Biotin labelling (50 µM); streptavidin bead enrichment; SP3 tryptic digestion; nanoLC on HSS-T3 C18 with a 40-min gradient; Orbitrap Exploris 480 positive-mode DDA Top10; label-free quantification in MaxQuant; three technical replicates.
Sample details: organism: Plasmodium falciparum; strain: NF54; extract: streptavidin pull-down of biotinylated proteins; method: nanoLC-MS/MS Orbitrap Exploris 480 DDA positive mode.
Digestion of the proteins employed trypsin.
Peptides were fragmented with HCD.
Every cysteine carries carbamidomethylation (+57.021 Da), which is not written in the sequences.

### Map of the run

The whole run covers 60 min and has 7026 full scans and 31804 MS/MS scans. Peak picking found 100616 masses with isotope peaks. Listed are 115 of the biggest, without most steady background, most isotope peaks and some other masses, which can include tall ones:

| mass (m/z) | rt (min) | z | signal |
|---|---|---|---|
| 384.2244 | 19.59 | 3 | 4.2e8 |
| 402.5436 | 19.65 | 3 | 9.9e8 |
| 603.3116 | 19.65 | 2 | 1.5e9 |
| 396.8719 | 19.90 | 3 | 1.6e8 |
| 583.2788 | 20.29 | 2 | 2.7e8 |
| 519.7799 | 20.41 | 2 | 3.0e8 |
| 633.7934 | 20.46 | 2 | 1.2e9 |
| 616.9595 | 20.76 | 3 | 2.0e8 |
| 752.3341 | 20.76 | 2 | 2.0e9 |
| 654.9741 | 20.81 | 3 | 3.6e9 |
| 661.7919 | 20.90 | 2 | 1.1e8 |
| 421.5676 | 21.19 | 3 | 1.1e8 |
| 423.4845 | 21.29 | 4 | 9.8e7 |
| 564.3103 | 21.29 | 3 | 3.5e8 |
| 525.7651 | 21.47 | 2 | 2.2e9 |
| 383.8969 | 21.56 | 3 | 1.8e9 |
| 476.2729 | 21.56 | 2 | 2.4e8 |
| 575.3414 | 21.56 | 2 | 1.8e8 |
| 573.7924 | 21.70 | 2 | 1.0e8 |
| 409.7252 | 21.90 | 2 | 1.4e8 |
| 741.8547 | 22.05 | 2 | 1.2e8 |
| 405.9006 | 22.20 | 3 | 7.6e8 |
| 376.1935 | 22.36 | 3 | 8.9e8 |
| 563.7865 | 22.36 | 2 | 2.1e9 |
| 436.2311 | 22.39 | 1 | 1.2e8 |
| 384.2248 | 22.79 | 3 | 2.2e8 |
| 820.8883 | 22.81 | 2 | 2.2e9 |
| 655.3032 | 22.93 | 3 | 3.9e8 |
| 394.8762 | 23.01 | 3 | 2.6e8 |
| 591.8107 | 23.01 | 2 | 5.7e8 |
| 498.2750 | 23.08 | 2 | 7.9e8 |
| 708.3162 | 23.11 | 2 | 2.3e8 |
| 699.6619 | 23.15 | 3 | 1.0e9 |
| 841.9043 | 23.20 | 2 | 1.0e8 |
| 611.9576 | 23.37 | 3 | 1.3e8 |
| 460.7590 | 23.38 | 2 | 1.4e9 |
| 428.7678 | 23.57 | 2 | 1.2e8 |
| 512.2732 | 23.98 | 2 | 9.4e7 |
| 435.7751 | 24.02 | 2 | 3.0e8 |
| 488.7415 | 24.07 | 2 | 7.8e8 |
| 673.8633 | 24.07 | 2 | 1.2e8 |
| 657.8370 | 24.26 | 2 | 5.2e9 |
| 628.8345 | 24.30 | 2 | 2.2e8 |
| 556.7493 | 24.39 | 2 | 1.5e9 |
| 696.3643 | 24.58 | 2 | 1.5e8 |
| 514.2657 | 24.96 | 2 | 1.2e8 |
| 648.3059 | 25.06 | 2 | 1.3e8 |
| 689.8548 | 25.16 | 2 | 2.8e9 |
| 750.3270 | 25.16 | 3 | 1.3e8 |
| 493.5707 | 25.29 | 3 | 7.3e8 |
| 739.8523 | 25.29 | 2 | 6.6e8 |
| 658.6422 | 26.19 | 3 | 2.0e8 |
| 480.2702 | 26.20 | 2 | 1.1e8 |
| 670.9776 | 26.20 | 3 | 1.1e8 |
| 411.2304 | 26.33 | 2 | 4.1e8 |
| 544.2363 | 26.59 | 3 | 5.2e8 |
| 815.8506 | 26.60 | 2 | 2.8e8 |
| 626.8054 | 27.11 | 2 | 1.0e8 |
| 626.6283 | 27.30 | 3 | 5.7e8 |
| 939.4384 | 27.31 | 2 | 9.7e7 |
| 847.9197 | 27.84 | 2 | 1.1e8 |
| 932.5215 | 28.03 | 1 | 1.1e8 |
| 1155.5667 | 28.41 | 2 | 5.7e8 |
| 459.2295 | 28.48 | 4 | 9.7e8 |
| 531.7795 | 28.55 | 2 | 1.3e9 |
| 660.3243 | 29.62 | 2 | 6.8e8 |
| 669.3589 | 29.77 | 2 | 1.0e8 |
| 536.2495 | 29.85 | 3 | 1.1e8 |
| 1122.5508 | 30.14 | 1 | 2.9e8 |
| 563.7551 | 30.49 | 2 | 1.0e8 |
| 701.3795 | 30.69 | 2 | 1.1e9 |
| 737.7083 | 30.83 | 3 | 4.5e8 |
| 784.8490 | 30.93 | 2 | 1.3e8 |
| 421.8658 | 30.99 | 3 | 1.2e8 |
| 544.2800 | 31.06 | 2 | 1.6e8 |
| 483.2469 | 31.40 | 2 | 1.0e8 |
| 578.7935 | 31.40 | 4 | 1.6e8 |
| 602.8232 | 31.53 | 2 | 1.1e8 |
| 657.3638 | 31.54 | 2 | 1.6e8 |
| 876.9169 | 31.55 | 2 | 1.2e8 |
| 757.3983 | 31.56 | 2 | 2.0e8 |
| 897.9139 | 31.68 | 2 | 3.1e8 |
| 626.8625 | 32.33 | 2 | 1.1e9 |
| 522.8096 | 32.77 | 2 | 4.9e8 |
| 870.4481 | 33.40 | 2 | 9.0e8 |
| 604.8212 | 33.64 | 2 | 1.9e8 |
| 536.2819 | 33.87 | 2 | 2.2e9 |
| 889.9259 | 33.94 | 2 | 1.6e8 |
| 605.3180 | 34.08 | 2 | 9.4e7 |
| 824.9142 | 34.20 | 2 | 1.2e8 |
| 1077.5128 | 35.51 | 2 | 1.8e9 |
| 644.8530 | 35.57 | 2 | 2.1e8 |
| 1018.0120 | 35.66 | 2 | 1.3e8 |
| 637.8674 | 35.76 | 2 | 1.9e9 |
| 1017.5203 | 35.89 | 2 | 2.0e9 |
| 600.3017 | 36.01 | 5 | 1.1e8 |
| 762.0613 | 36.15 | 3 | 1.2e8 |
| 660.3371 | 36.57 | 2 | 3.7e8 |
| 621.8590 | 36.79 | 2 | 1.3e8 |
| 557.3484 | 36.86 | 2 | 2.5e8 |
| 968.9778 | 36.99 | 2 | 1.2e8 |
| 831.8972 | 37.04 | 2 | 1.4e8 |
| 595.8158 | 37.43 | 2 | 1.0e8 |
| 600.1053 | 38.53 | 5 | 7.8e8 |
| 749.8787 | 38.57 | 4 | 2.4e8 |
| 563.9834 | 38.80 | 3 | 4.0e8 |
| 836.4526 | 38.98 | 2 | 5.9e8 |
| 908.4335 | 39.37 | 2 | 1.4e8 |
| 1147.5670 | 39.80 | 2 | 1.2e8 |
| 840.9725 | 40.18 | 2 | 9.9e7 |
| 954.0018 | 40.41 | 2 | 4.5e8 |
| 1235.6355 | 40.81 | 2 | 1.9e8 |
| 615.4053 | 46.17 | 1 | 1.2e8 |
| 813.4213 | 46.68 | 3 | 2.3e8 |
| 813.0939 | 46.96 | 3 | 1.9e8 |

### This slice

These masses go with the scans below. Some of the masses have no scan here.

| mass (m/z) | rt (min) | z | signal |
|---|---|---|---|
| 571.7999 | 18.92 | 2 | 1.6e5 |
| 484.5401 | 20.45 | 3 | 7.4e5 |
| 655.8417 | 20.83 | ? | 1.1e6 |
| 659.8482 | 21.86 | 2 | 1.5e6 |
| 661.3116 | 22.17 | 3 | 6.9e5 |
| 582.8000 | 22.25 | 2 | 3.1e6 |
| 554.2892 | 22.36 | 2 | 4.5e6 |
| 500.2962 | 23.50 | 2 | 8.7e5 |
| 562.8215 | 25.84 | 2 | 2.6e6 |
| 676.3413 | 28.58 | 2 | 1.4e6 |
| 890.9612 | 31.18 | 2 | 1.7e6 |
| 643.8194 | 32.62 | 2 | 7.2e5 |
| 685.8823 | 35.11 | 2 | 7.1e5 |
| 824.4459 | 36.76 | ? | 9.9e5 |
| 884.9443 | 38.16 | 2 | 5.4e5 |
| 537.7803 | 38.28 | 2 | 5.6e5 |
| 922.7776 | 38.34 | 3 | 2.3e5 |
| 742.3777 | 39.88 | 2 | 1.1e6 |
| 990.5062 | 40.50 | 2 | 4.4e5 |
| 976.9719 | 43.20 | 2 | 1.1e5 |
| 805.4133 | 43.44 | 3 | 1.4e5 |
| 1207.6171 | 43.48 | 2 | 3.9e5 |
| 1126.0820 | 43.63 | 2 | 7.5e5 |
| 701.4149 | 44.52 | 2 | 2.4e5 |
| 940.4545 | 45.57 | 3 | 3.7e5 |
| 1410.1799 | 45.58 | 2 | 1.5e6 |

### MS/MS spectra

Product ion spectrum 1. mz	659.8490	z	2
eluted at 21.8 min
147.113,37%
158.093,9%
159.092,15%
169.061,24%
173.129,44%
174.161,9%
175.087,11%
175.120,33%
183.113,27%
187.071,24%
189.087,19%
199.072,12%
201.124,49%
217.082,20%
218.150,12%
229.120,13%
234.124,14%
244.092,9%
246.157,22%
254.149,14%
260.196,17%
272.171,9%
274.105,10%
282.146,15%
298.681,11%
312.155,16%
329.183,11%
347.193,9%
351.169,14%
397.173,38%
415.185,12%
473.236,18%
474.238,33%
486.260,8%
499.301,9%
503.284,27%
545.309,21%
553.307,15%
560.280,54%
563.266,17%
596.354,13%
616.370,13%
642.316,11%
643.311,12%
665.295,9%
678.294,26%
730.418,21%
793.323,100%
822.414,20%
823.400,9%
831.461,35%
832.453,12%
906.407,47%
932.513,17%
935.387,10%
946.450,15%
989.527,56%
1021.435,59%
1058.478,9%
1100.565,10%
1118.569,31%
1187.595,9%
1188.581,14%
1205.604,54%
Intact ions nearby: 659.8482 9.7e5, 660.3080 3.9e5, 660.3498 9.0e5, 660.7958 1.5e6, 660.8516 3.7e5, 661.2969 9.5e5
Leading candidate: ISEGTTNLNEIK, probability 0.99
Peak labels:
  989.527 y9
  1205.604 y11
  201.124 b2
  173.129 a2
  147.113 y1
  831.461 y7
  1118.569 y10
  503.284 y4
  183.113 b2-H2O
  730.418 y6
  260.196 y2
  932.513 y8
  312.155 b3-H2O
  1188.581 y11-NH3
  616.370 y5
  329.183 TNL internal
  1100.565 y10-H2O
  274.105 SEG internal
  1187.595 y11-H2O
  486.260 y4-NH3
Looks chimeric with: EGLDIDDSEEAK/2 at m/z 660.80, with b2 187.071, y2 218.150, y3 347.193, b4 415.185, y5 563.266, y6 678.294, y7 793.323, y8 906.407, y9 1021.435

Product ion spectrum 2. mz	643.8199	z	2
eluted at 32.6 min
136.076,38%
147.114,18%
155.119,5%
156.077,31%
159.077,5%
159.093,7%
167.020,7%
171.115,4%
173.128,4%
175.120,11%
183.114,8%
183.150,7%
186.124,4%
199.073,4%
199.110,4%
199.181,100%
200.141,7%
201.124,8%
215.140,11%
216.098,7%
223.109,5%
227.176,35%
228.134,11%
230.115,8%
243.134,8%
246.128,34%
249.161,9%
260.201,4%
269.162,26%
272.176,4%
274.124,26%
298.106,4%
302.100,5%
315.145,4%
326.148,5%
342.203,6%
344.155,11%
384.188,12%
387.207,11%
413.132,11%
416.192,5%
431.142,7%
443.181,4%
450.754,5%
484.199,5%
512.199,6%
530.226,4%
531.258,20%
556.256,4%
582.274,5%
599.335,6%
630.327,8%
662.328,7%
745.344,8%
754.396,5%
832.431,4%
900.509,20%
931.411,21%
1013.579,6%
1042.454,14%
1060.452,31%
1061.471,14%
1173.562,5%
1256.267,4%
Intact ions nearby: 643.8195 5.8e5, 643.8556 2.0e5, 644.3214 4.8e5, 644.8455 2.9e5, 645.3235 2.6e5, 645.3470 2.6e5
Leading candidate: IIEGEDVFDLH, probability 0.99
Peak labels:
  199.181 a2
  227.176 b2
  1060.452 y9
  156.077 y1
  269.162 y2
  931.411 y8
  531.258 y4
  1042.454 y9-H2O
  384.188 y3
  215.140 IE-CO internal
  630.327 y5
  243.134 IE internal
  431.142 EGED internal
  302.100 GED internal

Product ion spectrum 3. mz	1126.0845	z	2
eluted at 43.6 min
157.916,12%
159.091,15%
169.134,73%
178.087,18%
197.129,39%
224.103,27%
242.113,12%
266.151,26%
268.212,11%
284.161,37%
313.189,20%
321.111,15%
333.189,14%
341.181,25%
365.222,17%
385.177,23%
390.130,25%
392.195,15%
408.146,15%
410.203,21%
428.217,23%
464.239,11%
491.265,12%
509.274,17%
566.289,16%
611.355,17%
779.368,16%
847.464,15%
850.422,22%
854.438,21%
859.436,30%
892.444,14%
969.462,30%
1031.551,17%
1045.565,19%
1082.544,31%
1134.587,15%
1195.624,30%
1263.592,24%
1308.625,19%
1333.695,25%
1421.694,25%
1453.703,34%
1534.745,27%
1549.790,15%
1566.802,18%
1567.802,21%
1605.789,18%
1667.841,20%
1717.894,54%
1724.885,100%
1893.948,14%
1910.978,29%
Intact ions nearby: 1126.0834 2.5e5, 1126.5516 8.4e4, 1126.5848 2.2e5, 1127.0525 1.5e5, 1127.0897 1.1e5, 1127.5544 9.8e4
Leading candidate: GSPVSVGTLEELIDENHGIIAT, probability 0.99
Peak labels:
  1724.885 y16
  284.161 SPV internal
  1453.703 y13
  1082.544 y10
  969.462 y9
  1195.624 y11
  1910.978 y18
  224.103 b3-H2O
  266.151 SPV-H2O internal
  341.181 b4
  428.217 b5
  1567.802 y14 iso1
  410.203 b5-H2O
  854.438 y8
  313.189 a4
  1667.841 y15
  1566.802 y14
  611.355 y6
  509.274 b6-H2O
  566.289 b7-H2O
  1549.790 y14-NH3
  1893.948 y18-NH3
  242.113 b3

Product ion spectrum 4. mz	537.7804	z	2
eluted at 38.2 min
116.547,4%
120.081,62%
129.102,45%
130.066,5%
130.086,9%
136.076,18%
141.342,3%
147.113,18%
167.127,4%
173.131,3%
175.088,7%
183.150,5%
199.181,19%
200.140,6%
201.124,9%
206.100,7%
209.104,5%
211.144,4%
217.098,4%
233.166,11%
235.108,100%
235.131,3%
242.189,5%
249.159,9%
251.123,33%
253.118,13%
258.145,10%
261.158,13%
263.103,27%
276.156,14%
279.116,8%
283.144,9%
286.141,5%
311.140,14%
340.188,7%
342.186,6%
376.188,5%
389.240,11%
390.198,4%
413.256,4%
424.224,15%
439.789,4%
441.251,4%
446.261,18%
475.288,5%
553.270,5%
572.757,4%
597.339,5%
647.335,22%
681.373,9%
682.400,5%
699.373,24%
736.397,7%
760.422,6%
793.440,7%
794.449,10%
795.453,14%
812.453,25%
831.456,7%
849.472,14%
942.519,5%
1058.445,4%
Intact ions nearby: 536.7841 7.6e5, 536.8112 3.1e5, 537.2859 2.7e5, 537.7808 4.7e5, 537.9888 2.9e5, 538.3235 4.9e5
Leading candidate: DFLYFIEK, probability 0.99
Peak labels:
  235.108 a2
  120.081 immonium F
  129.102 y1-H2O
  263.103 b2
  812.453 y6
  699.373 y5
  147.113 y1
  136.076 immonium Y
  424.224 FLY internal
  276.156 y2
  311.140 YF internal
  389.240 y3
  794.449 y6-H2O
  258.145 y2-H2O
  130.086 y1-NH3
  283.144 YF-CO internal
  553.270 YFIE internal
  376.188 b3
Looks chimeric with: LKPPFVVALGDLTNK/3 at m/z 537.99, with b2 242.189, y2 261.158, y4 475.288, y6 647.335, y7 760.422, y8 831.456

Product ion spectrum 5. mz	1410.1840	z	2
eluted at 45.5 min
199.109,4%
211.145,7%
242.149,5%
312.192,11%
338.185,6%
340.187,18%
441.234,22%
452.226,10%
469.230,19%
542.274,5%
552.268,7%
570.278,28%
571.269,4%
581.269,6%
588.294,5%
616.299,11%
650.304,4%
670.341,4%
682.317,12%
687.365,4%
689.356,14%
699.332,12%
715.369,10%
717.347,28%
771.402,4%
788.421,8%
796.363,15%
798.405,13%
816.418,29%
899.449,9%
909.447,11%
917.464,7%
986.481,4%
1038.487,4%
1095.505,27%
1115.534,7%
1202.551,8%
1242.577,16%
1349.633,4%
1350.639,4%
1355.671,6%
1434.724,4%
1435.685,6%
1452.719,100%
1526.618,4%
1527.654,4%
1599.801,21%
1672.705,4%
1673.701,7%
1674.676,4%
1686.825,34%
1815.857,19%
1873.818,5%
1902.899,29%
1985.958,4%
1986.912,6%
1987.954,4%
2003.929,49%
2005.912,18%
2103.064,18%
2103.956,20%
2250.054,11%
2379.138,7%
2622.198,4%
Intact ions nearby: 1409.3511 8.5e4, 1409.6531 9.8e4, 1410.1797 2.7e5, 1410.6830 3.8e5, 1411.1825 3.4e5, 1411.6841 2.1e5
Leading candidate: TPLEEFVTSESFPLFGEINTENYR, probability 0.99
Peak labels:
  1452.719 y12
  2003.929 y17
  1686.825 y14
  1902.899 y16
  816.418 b7
  570.278 b5
  717.347 b6
  1095.505 y9
  441.234 b4
  1599.801 y13
  469.230 PLEE internal
  1815.857 y15
  340.187 PLE internal
  1242.577 y10
  796.363 y6
  689.356 a6
  798.405 b7-H2O
  699.332 b6-H2O
  682.317 y5
  616.299 PLEEF internal
  909.447 y7
  2250.054 y19
  312.192 b3
  452.226 y3
  715.369 PLEEFV internal
  899.449 b8-H2O
  788.421 a7
  1202.551 b11-H2O
  552.268 b5-H2O
  211.145 PL internal
  917.464 b8
  1115.534 b10-H2O
  2379.138 y20
  581.269 y4
  1435.685 y12-NH3
  1355.671 y11
  1986.912 y17-NH3
  338.185 y2
  986.481 b9-H2O
  1350.639 y23-H2O²⁺
  1349.633 b12-H2O
  1434.724 y12-H2O
  1985.958 y17-H2O
  199.109 b2
  1038.487 y8

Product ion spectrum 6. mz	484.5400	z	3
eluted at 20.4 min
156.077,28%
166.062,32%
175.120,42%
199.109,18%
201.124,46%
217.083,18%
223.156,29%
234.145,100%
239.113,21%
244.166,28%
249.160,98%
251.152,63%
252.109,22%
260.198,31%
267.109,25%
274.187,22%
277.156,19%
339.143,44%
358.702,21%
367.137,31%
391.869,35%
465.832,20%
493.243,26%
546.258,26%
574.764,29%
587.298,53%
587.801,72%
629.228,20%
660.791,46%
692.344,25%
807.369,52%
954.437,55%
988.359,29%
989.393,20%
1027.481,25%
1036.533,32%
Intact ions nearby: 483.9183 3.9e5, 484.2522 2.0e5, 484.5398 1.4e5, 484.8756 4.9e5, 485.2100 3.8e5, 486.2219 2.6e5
Leading candidate: MGDGHFDMNNVSK, probability 0.99
Peak labels:
  234.145 y2
  954.437 y8
  807.369 y7
  660.791 y12²⁺
  367.137 GDGH internal
  574.764 y10²⁺
  546.258 y9²⁺
  692.344 y6

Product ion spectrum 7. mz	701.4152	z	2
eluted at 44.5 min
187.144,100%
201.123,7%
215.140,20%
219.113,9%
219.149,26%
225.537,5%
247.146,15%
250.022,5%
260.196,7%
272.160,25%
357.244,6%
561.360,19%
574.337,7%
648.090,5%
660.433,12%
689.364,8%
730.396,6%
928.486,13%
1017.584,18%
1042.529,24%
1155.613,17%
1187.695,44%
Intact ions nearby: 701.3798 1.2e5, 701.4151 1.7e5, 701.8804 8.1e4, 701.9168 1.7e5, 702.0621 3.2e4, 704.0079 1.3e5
Leading candidate: TLGLDELVSLTLK, probability 0.99
Peak labels:
  187.144 a2
  1187.695 y11
  272.160 b3
  215.140 b2
  561.360 y5
  1017.584 y9
  928.486 b9
  660.433 y6
  260.196 y2
  201.123 SL internal

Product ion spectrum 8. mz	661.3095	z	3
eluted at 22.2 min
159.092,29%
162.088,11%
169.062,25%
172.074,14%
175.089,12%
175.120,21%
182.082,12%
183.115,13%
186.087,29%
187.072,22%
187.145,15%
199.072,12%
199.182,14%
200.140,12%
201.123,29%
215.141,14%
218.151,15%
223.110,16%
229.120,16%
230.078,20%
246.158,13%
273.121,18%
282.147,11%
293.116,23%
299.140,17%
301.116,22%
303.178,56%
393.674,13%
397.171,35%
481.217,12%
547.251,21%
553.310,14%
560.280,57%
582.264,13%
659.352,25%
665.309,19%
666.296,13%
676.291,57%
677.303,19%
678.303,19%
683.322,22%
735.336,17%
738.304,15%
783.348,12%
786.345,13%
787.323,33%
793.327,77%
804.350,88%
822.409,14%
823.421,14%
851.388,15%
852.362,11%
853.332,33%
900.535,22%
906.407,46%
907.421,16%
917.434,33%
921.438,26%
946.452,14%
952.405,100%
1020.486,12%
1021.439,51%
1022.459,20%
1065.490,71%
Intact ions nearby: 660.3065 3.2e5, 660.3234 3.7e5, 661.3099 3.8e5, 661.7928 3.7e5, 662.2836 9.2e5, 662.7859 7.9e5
Leading candidate: IDQDHEDVLIQEEDQR, probability 0.99
Peak labels:
  952.405 b8
  804.350 y6
  1065.490 b9
  676.291 y5
  303.178 y2
  853.332 b7
  787.323 y6-NH3
  917.434 y7
  201.123 a2
  547.251 y4
  175.120 y1
  229.120 b2
  738.304 b6
  393.674 y6-H2O²⁺
  786.345 y6-H2O

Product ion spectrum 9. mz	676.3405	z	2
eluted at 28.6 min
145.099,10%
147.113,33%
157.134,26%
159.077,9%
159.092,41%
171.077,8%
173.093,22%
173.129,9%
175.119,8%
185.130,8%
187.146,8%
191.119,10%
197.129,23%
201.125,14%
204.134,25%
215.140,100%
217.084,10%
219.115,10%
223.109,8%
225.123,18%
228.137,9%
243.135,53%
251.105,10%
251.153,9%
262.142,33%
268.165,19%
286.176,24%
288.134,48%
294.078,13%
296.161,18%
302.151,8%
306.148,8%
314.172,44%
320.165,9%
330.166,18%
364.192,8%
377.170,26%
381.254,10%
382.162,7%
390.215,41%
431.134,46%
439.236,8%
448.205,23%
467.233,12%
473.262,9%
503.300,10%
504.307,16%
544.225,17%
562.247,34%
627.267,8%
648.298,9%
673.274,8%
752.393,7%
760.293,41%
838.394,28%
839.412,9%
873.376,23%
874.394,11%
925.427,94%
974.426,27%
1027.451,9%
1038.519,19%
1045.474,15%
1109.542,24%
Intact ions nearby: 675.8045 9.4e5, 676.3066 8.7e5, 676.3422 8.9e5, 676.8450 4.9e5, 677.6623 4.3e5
Leading candidate: ELAISYINAN[Deamidated]DK, probability 0.99
Peak labels:
  215.140 a2
  925.427 y8
  243.135 b2
  314.172 b3
  562.247 y5
  147.113 y1
  262.142 y2
  838.394 y7
  377.170 y3
  157.134 LA-CO internal
  286.176 a3
  1109.542 y10
  448.205 y4
  1038.519 y9
  296.161 b3-H2O
  225.123 b2-H2O
  201.125 IS internal
  251.105 SY internal
  228.137 IN internal
  173.129 IS-CO internal
  223.109 SY-CO internal
  185.130 LA internal

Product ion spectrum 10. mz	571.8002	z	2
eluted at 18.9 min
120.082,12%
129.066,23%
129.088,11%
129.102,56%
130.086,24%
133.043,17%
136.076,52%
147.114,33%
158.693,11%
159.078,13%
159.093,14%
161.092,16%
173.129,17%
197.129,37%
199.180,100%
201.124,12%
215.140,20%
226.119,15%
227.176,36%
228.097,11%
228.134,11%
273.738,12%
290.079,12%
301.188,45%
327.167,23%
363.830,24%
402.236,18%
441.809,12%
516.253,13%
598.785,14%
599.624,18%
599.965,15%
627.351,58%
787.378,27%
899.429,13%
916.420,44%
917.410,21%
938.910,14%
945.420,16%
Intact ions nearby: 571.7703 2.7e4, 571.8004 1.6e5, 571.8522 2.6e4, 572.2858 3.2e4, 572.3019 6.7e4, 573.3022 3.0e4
Leading candidate: LIECPQTPGK, probability 0.99
Peak labels:
  199.180 a2
  627.351 y6
  129.102 y1-H2O
  301.188 y3
  916.420 y8
  227.176 b2
  147.114 y1
  787.378 y7
  130.086 y1-NH3
  327.167 PQT internal
  402.236 y4
  133.043 immonium C(cam)
  226.119 PQ internal
  516.253 b4
  290.079 EC internal

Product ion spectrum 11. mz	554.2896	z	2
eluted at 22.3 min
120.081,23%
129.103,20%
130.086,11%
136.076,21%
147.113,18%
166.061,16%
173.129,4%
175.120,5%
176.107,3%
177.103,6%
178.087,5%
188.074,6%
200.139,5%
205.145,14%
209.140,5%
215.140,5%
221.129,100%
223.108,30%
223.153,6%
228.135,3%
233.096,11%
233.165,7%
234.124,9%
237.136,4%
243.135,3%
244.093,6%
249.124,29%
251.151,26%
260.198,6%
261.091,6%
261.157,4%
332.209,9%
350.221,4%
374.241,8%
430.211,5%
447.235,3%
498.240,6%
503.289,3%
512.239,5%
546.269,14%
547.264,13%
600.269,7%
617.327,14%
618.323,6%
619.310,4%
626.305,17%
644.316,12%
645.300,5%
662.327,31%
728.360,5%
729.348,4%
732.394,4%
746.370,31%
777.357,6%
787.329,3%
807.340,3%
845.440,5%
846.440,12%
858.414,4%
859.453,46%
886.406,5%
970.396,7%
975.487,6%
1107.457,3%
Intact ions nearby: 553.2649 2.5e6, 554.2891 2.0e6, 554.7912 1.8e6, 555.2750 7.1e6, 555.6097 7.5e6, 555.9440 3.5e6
Leading candidate: TFIENENIK, probability 0.99
Peak labels:
  221.129 a2
  859.453 y7
  746.370 y6
  249.124 b2
  120.081 immonium F
  129.103 y1-H2O
  147.113 y1
  617.327 y5
  130.086 y1-NH3
  374.241 y3
  244.093 EN internal
  260.198 y2
  200.139 NI-CO internal
  728.360 y6-H2O
  215.140 IE-CO internal
  729.348 y6-NH3
  503.289 y4
  243.135 IE internal
  228.135 NI internal

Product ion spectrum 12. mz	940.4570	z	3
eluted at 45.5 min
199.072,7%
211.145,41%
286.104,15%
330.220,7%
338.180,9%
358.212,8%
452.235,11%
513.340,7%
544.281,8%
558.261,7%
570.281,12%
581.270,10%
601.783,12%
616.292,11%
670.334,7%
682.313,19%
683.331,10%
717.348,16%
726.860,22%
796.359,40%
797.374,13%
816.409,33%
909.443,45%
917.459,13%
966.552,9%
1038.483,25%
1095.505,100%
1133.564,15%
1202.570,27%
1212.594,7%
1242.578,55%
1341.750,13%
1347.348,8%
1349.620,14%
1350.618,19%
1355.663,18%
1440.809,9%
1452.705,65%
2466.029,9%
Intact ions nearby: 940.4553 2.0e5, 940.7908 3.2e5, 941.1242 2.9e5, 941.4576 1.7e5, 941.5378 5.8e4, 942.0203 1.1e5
The same neutral mass as scan 5, at another charge and at about the same time. Recurring here: that scan's y5, y6, y7, y8, y9, y10, y11 and y12.
Leading candidate: TPLEEFVTSESFPLFGEINTENYR, probability 0.99
Peak labels:
  1095.505 y9
  1452.705 y12
  1242.578 y10
  909.443 y7
  211.145 PL internal
  796.359 y6
  816.409 b7
  1202.570 b11-H2O
  1038.483 y8
  726.860 y12²⁺
  1350.618 b12-H2O iso1
  682.313 y5
  1355.663 y11
  717.348 b6
  1349.620 b12-H2O
  917.459 b8
  570.281 b5
  581.270 y4
  338.180 y2
  358.212 FPL internal

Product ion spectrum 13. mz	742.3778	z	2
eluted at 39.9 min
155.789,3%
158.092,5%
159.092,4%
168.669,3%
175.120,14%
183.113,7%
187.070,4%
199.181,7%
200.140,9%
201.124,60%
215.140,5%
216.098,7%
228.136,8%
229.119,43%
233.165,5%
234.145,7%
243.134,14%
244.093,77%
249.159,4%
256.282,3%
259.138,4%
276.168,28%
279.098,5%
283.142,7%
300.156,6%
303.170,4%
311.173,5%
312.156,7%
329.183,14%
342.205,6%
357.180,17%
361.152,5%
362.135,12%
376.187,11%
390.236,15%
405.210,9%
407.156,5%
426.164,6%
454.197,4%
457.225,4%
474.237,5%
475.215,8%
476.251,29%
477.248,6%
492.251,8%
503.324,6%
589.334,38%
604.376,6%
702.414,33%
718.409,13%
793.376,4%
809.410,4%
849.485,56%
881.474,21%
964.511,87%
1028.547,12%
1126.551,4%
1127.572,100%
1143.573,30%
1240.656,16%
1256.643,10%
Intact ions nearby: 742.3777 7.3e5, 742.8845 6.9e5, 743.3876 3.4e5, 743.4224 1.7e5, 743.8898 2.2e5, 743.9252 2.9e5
Leading candidate: GGELYDFLLAETR, probability 0.99
Peak labels:
  1127.572 y9
  964.511 y8
  244.093 b3
  849.485 y7
  589.334 y5
  702.414 y6
  476.251 y4
  276.168 y2
  357.180 b4
  1240.656 y10
  175.120 y1
  329.183 a4
  243.134 EL internal
  376.187 DFL internal
  405.210 y3
  216.098 a3
  300.156 GEL internal
  426.164 YDF internal
  215.140 EL-CO internal
  158.092 y1-NH3
  279.098 YD internal
  474.237 y8-NH3²⁺
  259.138 y2-NH3
  187.070 GE internal
Looks chimeric with: DLLDFYNTLGVSK/2 at m/z 742.89, with b2 229.119, y2 234.145, b3 342.205, y4 390.236, y7 718.409, y8 881.474, y9 1028.547, y10 1143.573

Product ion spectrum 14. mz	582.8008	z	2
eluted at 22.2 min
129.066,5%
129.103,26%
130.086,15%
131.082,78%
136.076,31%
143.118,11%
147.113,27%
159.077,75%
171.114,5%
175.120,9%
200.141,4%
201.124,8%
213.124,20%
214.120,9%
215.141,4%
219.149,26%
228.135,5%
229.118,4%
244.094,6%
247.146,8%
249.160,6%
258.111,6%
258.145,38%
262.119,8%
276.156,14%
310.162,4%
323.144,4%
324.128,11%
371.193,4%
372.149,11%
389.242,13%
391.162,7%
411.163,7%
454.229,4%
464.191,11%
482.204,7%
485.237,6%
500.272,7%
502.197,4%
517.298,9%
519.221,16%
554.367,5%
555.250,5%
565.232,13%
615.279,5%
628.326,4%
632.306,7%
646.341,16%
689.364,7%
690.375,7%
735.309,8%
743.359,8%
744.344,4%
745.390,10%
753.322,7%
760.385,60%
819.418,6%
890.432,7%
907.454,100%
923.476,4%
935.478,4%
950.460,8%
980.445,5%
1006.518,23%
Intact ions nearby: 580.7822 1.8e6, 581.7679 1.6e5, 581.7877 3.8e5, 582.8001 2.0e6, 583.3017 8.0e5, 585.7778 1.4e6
Leading candidate: SAVFNEQIEK, probability 0.99
Peak labels:
  907.454 y7
  131.082 a2
  159.077 b2
  760.385 y6
  258.145 b3
  147.113 y1
  129.103 y1-H2O
  219.149 VF-CO internal
  1006.518 y8
  646.341 y5
  519.221 FNEQ internal
  130.086 y1-NH3
  276.156 y2
  389.242 y3
  143.118 AV-CO internal
  517.298 y4
  262.119 FN internal
  247.146 VF internal
  743.359 y6-NH3
  890.432 y7-NH3
  391.162 FNE internal
  500.272 y4-NH3
  244.094 NE internal
  485.237 NEQI internal
  258.111 EQ internal
  171.114 AV internal
  371.193 EQI internal
  454.229 y7²⁺
  628.326 y5-H2O

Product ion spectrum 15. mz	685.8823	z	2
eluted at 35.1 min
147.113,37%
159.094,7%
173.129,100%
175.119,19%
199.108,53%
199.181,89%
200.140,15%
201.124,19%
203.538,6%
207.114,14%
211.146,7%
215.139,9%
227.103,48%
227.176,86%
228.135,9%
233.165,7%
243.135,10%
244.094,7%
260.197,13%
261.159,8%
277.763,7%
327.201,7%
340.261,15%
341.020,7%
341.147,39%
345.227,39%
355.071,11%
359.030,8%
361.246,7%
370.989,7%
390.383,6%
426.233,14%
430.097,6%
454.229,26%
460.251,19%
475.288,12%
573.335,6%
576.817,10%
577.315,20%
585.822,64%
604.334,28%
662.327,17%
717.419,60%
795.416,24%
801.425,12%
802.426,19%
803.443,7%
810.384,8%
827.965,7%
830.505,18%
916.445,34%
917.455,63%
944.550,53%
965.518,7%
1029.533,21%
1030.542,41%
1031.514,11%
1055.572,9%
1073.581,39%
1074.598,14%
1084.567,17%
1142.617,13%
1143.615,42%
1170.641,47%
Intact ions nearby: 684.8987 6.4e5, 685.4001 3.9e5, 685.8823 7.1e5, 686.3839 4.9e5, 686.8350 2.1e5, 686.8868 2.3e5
Leading candidate: SLPENILENTLK, probability 0.99
Peak labels:
  173.129 a2
  585.822 y10²⁺
  717.419 y6
  944.550 y8
  1170.641 y10
  1073.581 y9
  341.147 PEN internal
  147.113 y1
  604.334 y5
  454.229 LPEN internal
  577.315 y10-NH3²⁺
  201.124 b2
  830.505 y7
  260.197 y2
  475.288 y4
  576.817 y10-H2O²⁺
  1055.572 y9-H2O
  361.246 y3

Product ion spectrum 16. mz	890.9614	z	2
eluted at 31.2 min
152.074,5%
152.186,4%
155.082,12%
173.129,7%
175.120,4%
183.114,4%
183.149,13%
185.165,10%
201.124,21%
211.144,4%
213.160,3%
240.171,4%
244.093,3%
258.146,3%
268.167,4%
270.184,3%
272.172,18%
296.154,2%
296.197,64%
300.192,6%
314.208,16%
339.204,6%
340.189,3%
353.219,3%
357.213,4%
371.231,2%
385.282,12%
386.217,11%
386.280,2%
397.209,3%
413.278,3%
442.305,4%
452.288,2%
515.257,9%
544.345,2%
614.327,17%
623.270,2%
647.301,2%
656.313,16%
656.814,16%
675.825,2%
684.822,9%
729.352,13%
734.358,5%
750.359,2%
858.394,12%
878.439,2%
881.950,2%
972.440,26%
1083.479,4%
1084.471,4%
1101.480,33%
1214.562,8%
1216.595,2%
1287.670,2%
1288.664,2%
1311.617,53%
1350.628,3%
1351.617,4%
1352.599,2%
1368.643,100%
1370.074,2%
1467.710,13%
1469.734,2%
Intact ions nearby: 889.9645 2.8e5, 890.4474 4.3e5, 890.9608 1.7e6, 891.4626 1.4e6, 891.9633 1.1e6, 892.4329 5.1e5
Leading candidate: LSLVGPIENEDVENPR, probability 0.99
Peak labels:
  1368.643 y12
  296.197 b3-H2O
  1311.617 y11
  1101.480 y9
  972.440 y8
  201.124 b2
  272.172 y2
  614.327 y5
  314.208 b3
  656.814 y11²⁺ iso1
  656.313 y11²⁺
  183.149 PI-CO internal
  729.352 y6
  1467.710 y13
  385.282 a4
  155.082 GP internal
  858.394 y7
  386.217 y3
  185.165 LV-CO internal
  515.257 y4
  684.822 y12²⁺
  1214.562 y10
  173.129 a2
  300.192 SLV internal
  734.358 y13²⁺
  268.167 GPI internal
  1351.617 y12-NH3
  211.144 PI internal
  175.120 y1
  357.213 SLVG internal
  1083.479 y9-H2O
  183.114 b2-H2O
  1350.628 y12-H2O
  340.189 PIE internal
  413.278 b4
  397.209 GPIE internal
  213.160 LV internal
  244.093 EN internal
  270.184 LVG internal
  647.301 y11-H2O²⁺
  675.825 y12-H2O²⁺
  881.950 precursor-H2O²⁺
  452.288 b5-H2O

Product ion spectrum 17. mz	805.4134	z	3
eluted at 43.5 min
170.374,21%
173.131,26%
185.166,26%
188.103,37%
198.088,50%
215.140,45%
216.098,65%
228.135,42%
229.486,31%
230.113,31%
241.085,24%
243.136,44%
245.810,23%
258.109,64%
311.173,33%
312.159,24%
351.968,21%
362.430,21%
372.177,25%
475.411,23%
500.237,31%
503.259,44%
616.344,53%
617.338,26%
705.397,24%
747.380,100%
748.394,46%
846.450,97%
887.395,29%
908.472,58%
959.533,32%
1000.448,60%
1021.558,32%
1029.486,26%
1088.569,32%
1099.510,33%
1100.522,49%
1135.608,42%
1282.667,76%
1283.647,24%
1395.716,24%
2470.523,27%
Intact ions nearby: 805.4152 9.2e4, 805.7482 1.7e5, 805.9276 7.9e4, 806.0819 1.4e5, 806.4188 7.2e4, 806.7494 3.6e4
Leading candidate: IEEQIEEEVVQEIVMINNQK, probability 0.99
Peak labels:
  747.380 y6
  846.450 y7
  1000.448 b8
  616.344 y5
  215.140 a2
  243.136 b2
  503.259 y4
  1099.510 b9
  1088.569 y9
  959.533 y8
  500.237 b4
  372.177 b3

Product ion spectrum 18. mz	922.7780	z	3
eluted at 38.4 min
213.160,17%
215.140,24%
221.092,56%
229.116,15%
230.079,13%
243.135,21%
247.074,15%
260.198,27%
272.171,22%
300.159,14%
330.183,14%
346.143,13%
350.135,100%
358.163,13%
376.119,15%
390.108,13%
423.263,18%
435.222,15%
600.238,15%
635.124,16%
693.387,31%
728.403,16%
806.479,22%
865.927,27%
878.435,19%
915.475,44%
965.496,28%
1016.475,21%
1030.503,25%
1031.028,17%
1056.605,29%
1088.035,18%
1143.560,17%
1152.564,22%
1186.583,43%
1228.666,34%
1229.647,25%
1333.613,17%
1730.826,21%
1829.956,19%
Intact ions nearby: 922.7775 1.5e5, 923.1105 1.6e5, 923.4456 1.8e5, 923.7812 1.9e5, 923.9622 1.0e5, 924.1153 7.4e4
Leading candidate: YGEIEDMVVCDNIGDHIIGNVYIK, probability 0.99
Peak labels:
  350.135 b3
  221.092 b2
  915.475 y16²⁺
  1228.666 y11
  693.387 y6
  1056.605 y9
  865.927 y15²⁺
  260.198 y2
  1030.503 y18²⁺
  215.140 EI-CO internal
  1152.564 y20²⁺
  806.479 y7
  1730.826 y15
  243.135 EI internal
  1829.956 y16
  423.263 y3
  1088.035 y19²⁺
  1143.560 y20-H2O²⁺
  728.403 y13²⁺
  376.119 EDM internal
  247.074 DM internal
  330.183 MVV internal
  390.108 CDN internal
  230.079 DN internal
  358.163 IED internal
  346.143 DMV internal

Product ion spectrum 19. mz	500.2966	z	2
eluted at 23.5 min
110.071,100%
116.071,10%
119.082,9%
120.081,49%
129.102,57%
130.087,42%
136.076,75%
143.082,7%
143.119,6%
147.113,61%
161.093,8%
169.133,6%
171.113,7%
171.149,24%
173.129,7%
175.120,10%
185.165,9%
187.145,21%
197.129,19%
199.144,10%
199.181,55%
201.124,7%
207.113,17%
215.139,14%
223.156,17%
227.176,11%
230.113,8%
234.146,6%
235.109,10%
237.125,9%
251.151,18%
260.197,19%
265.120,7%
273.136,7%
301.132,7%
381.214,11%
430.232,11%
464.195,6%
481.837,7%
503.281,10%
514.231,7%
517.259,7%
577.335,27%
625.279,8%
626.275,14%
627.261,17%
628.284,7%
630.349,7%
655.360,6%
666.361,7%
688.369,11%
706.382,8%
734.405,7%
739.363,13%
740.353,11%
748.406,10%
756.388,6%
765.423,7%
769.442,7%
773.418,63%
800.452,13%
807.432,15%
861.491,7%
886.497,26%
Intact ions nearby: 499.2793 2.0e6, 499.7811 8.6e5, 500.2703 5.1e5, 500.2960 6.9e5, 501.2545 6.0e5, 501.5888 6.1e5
Leading candidate: ILGNVNEIK, probability 0.99
Peak labels:
  773.418 y7
  147.113 y1
  129.102 y1-H2O
  199.181 a2
  130.087 y1-NH3
  886.497 y8
  260.197 y2
  381.214 b4-NH3
  227.176 b2
  503.281 y4
  756.388 y7-NH3

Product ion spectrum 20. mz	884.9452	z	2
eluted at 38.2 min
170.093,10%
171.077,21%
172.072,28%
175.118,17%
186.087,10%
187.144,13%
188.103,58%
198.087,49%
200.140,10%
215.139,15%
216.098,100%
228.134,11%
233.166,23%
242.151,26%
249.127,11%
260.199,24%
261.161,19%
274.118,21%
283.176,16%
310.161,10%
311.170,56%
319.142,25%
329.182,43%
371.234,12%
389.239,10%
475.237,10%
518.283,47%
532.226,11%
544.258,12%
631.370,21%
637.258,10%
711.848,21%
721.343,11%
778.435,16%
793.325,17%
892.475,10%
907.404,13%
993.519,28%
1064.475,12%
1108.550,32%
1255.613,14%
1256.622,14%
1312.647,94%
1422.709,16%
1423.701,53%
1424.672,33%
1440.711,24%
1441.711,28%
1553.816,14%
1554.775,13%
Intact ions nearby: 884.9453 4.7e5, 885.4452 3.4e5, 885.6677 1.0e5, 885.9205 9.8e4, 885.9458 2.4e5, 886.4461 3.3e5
Leading candidate: NTIQGFDTNFIEELK, probability 0.99
Peak labels:
  216.098 b2
  1312.647 y11
  188.103 a2
  311.170 b3-H2O
  1423.701 y12-NH3
  198.087 b2-H2O
  518.283 y4
  329.182 b3
  1108.550 y9
  993.519 y8
  1441.711 y12 iso1
  242.151 IQ internal
  1440.711 y12
  260.199 y2
  233.166 FI-CO internal
  631.370 y5
  711.848 y12-H2O²⁺
  261.161 FI internal
  778.435 y6
  1422.709 y12-H2O
  215.139 TI internal
  1256.622 y10 iso1
  1255.613 y10
  187.144 TI-CO internal
  371.234 y3-H2O
  892.475 y7
  186.087 QG internal
  389.239 y3

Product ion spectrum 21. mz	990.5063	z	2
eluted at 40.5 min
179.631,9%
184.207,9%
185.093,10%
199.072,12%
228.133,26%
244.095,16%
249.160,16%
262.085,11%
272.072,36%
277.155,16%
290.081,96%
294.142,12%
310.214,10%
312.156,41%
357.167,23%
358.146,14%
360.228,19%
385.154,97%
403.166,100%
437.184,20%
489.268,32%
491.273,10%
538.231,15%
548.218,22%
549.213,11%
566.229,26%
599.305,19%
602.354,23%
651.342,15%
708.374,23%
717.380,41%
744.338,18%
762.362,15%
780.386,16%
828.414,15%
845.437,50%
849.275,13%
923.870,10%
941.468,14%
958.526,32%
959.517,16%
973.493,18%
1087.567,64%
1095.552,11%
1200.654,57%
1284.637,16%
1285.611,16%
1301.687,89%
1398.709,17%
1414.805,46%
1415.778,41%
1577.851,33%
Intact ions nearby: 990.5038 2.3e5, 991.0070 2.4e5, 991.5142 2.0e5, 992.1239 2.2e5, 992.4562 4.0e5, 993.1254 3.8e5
Leading candidate: ECLYLTIELQDIENVK, probability 0.99
Peak labels:
  403.166 b3
  385.154 b3-H2O
  290.081 b2
  1301.687 y11
  1087.567 y9
  1200.654 y10
  845.437 y7
  717.380 y6
  272.072 b2-H2O
  1577.851 y13
  958.526 y8
  489.268 y4
  566.229 b4
  602.354 y5
  548.218 b4-H2O
  437.184 CLY internal
  360.228 y3
  244.095 QD internal
  249.160 LY-CO internal
  277.155 LY internal
  828.414 y7-NH3
  762.362 b6-H2O
  262.085 a2

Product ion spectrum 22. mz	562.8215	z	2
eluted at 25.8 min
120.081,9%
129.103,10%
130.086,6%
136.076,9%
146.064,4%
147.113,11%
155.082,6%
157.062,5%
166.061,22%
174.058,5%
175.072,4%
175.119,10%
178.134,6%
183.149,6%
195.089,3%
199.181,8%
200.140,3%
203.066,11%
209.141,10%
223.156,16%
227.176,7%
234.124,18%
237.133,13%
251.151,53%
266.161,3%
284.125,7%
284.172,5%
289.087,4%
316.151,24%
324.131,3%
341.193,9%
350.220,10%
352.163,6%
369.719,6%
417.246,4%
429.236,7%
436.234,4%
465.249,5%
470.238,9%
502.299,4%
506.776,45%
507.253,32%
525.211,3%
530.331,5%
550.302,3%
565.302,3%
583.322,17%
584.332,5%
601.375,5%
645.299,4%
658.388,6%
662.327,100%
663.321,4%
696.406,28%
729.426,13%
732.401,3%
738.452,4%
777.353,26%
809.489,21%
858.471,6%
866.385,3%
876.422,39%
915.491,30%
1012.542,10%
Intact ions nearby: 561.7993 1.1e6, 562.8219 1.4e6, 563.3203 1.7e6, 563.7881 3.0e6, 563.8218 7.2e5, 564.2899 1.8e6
Leading candidate: SDILLIEGHK, probability 0.99
Peak labels:
  696.406 y6
  316.151 b3
  809.489 y7
  583.322 y5
  147.113 y1
  203.066 b2
  129.103 y1-H2O
  470.238 y4
  341.193 y3
  429.236 b4
  130.086 y1-NH3
  284.172 y2
  175.072 a2
  266.161 y2-H2O
Looks chimeric with: LHVDPENFR/2 at m/z 563.79, with y1 175.119, b2 251.151, b3 350.220, y3 436.234, b4 465.249, y5 662.327, y6 777.353, y7 876.422

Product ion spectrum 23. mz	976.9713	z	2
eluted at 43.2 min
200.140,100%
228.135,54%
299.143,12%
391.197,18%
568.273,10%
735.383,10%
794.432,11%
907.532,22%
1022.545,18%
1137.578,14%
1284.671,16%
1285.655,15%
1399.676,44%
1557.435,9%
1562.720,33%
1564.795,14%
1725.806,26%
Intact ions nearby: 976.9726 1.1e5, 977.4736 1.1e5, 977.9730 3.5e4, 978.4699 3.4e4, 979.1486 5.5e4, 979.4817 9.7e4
Leading candidate: NIYYDFDDLLIETYR, probability 0.99
Peak labels:
  200.140 a2
  228.135 b2
  1399.676 y11
  1562.720 y12
  1725.806 y13
  907.532 y7
  1022.545 y8
  391.197 b3
  1284.671 y10
  1137.578 y9
  794.432 y6
  568.273 y4

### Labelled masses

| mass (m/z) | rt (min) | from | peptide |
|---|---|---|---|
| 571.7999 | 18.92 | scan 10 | LIECPQTPGK |
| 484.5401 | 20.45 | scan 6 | MGDGHFDMNNVSK |
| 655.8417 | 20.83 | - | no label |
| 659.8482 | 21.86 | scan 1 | ISEGTTNLNEIK |
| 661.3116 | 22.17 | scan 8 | IDQDHEDVLIQEEDQR |
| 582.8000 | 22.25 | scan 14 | SAVFNEQIEK |
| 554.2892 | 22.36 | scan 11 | TFIENENIK |
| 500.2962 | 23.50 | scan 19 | ILGNVNEIK |
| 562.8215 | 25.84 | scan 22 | SDILLIEGHK |
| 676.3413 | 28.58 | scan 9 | ELAISYINAN[Deamidated]DK |
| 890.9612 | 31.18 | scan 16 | LSLVGPIENEDVENPR |
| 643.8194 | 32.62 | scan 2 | IIEGEDVFDLH |
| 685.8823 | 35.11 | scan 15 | SLPENILENTLK |
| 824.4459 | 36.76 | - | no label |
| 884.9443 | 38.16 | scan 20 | NTIQGFDTNFIEELK |
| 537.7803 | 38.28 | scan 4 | DFLYFIEK |
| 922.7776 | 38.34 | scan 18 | YGEIEDMVVCDNIGDHIIGNVYIK |
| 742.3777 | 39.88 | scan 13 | GGELYDFLLAETR |
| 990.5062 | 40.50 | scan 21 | ECLYLTIELQDIENVK |
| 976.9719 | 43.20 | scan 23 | NIYYDFDDLLIETYR |
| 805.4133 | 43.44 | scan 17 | IEEQIEEEVVQEIVMINNQK |
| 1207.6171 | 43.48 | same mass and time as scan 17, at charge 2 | IEEQIEEEVVQEIVMINNQK |
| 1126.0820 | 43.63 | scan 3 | GSPVSVGTLEELIDENHGIIAT |
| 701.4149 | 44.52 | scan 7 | TLGLDELVSLTLK |
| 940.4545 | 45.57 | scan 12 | TPLEEFVTSESFPLFGEINTENYR |
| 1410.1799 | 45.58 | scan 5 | TPLEEFVTSESFPLFGEINTENYR |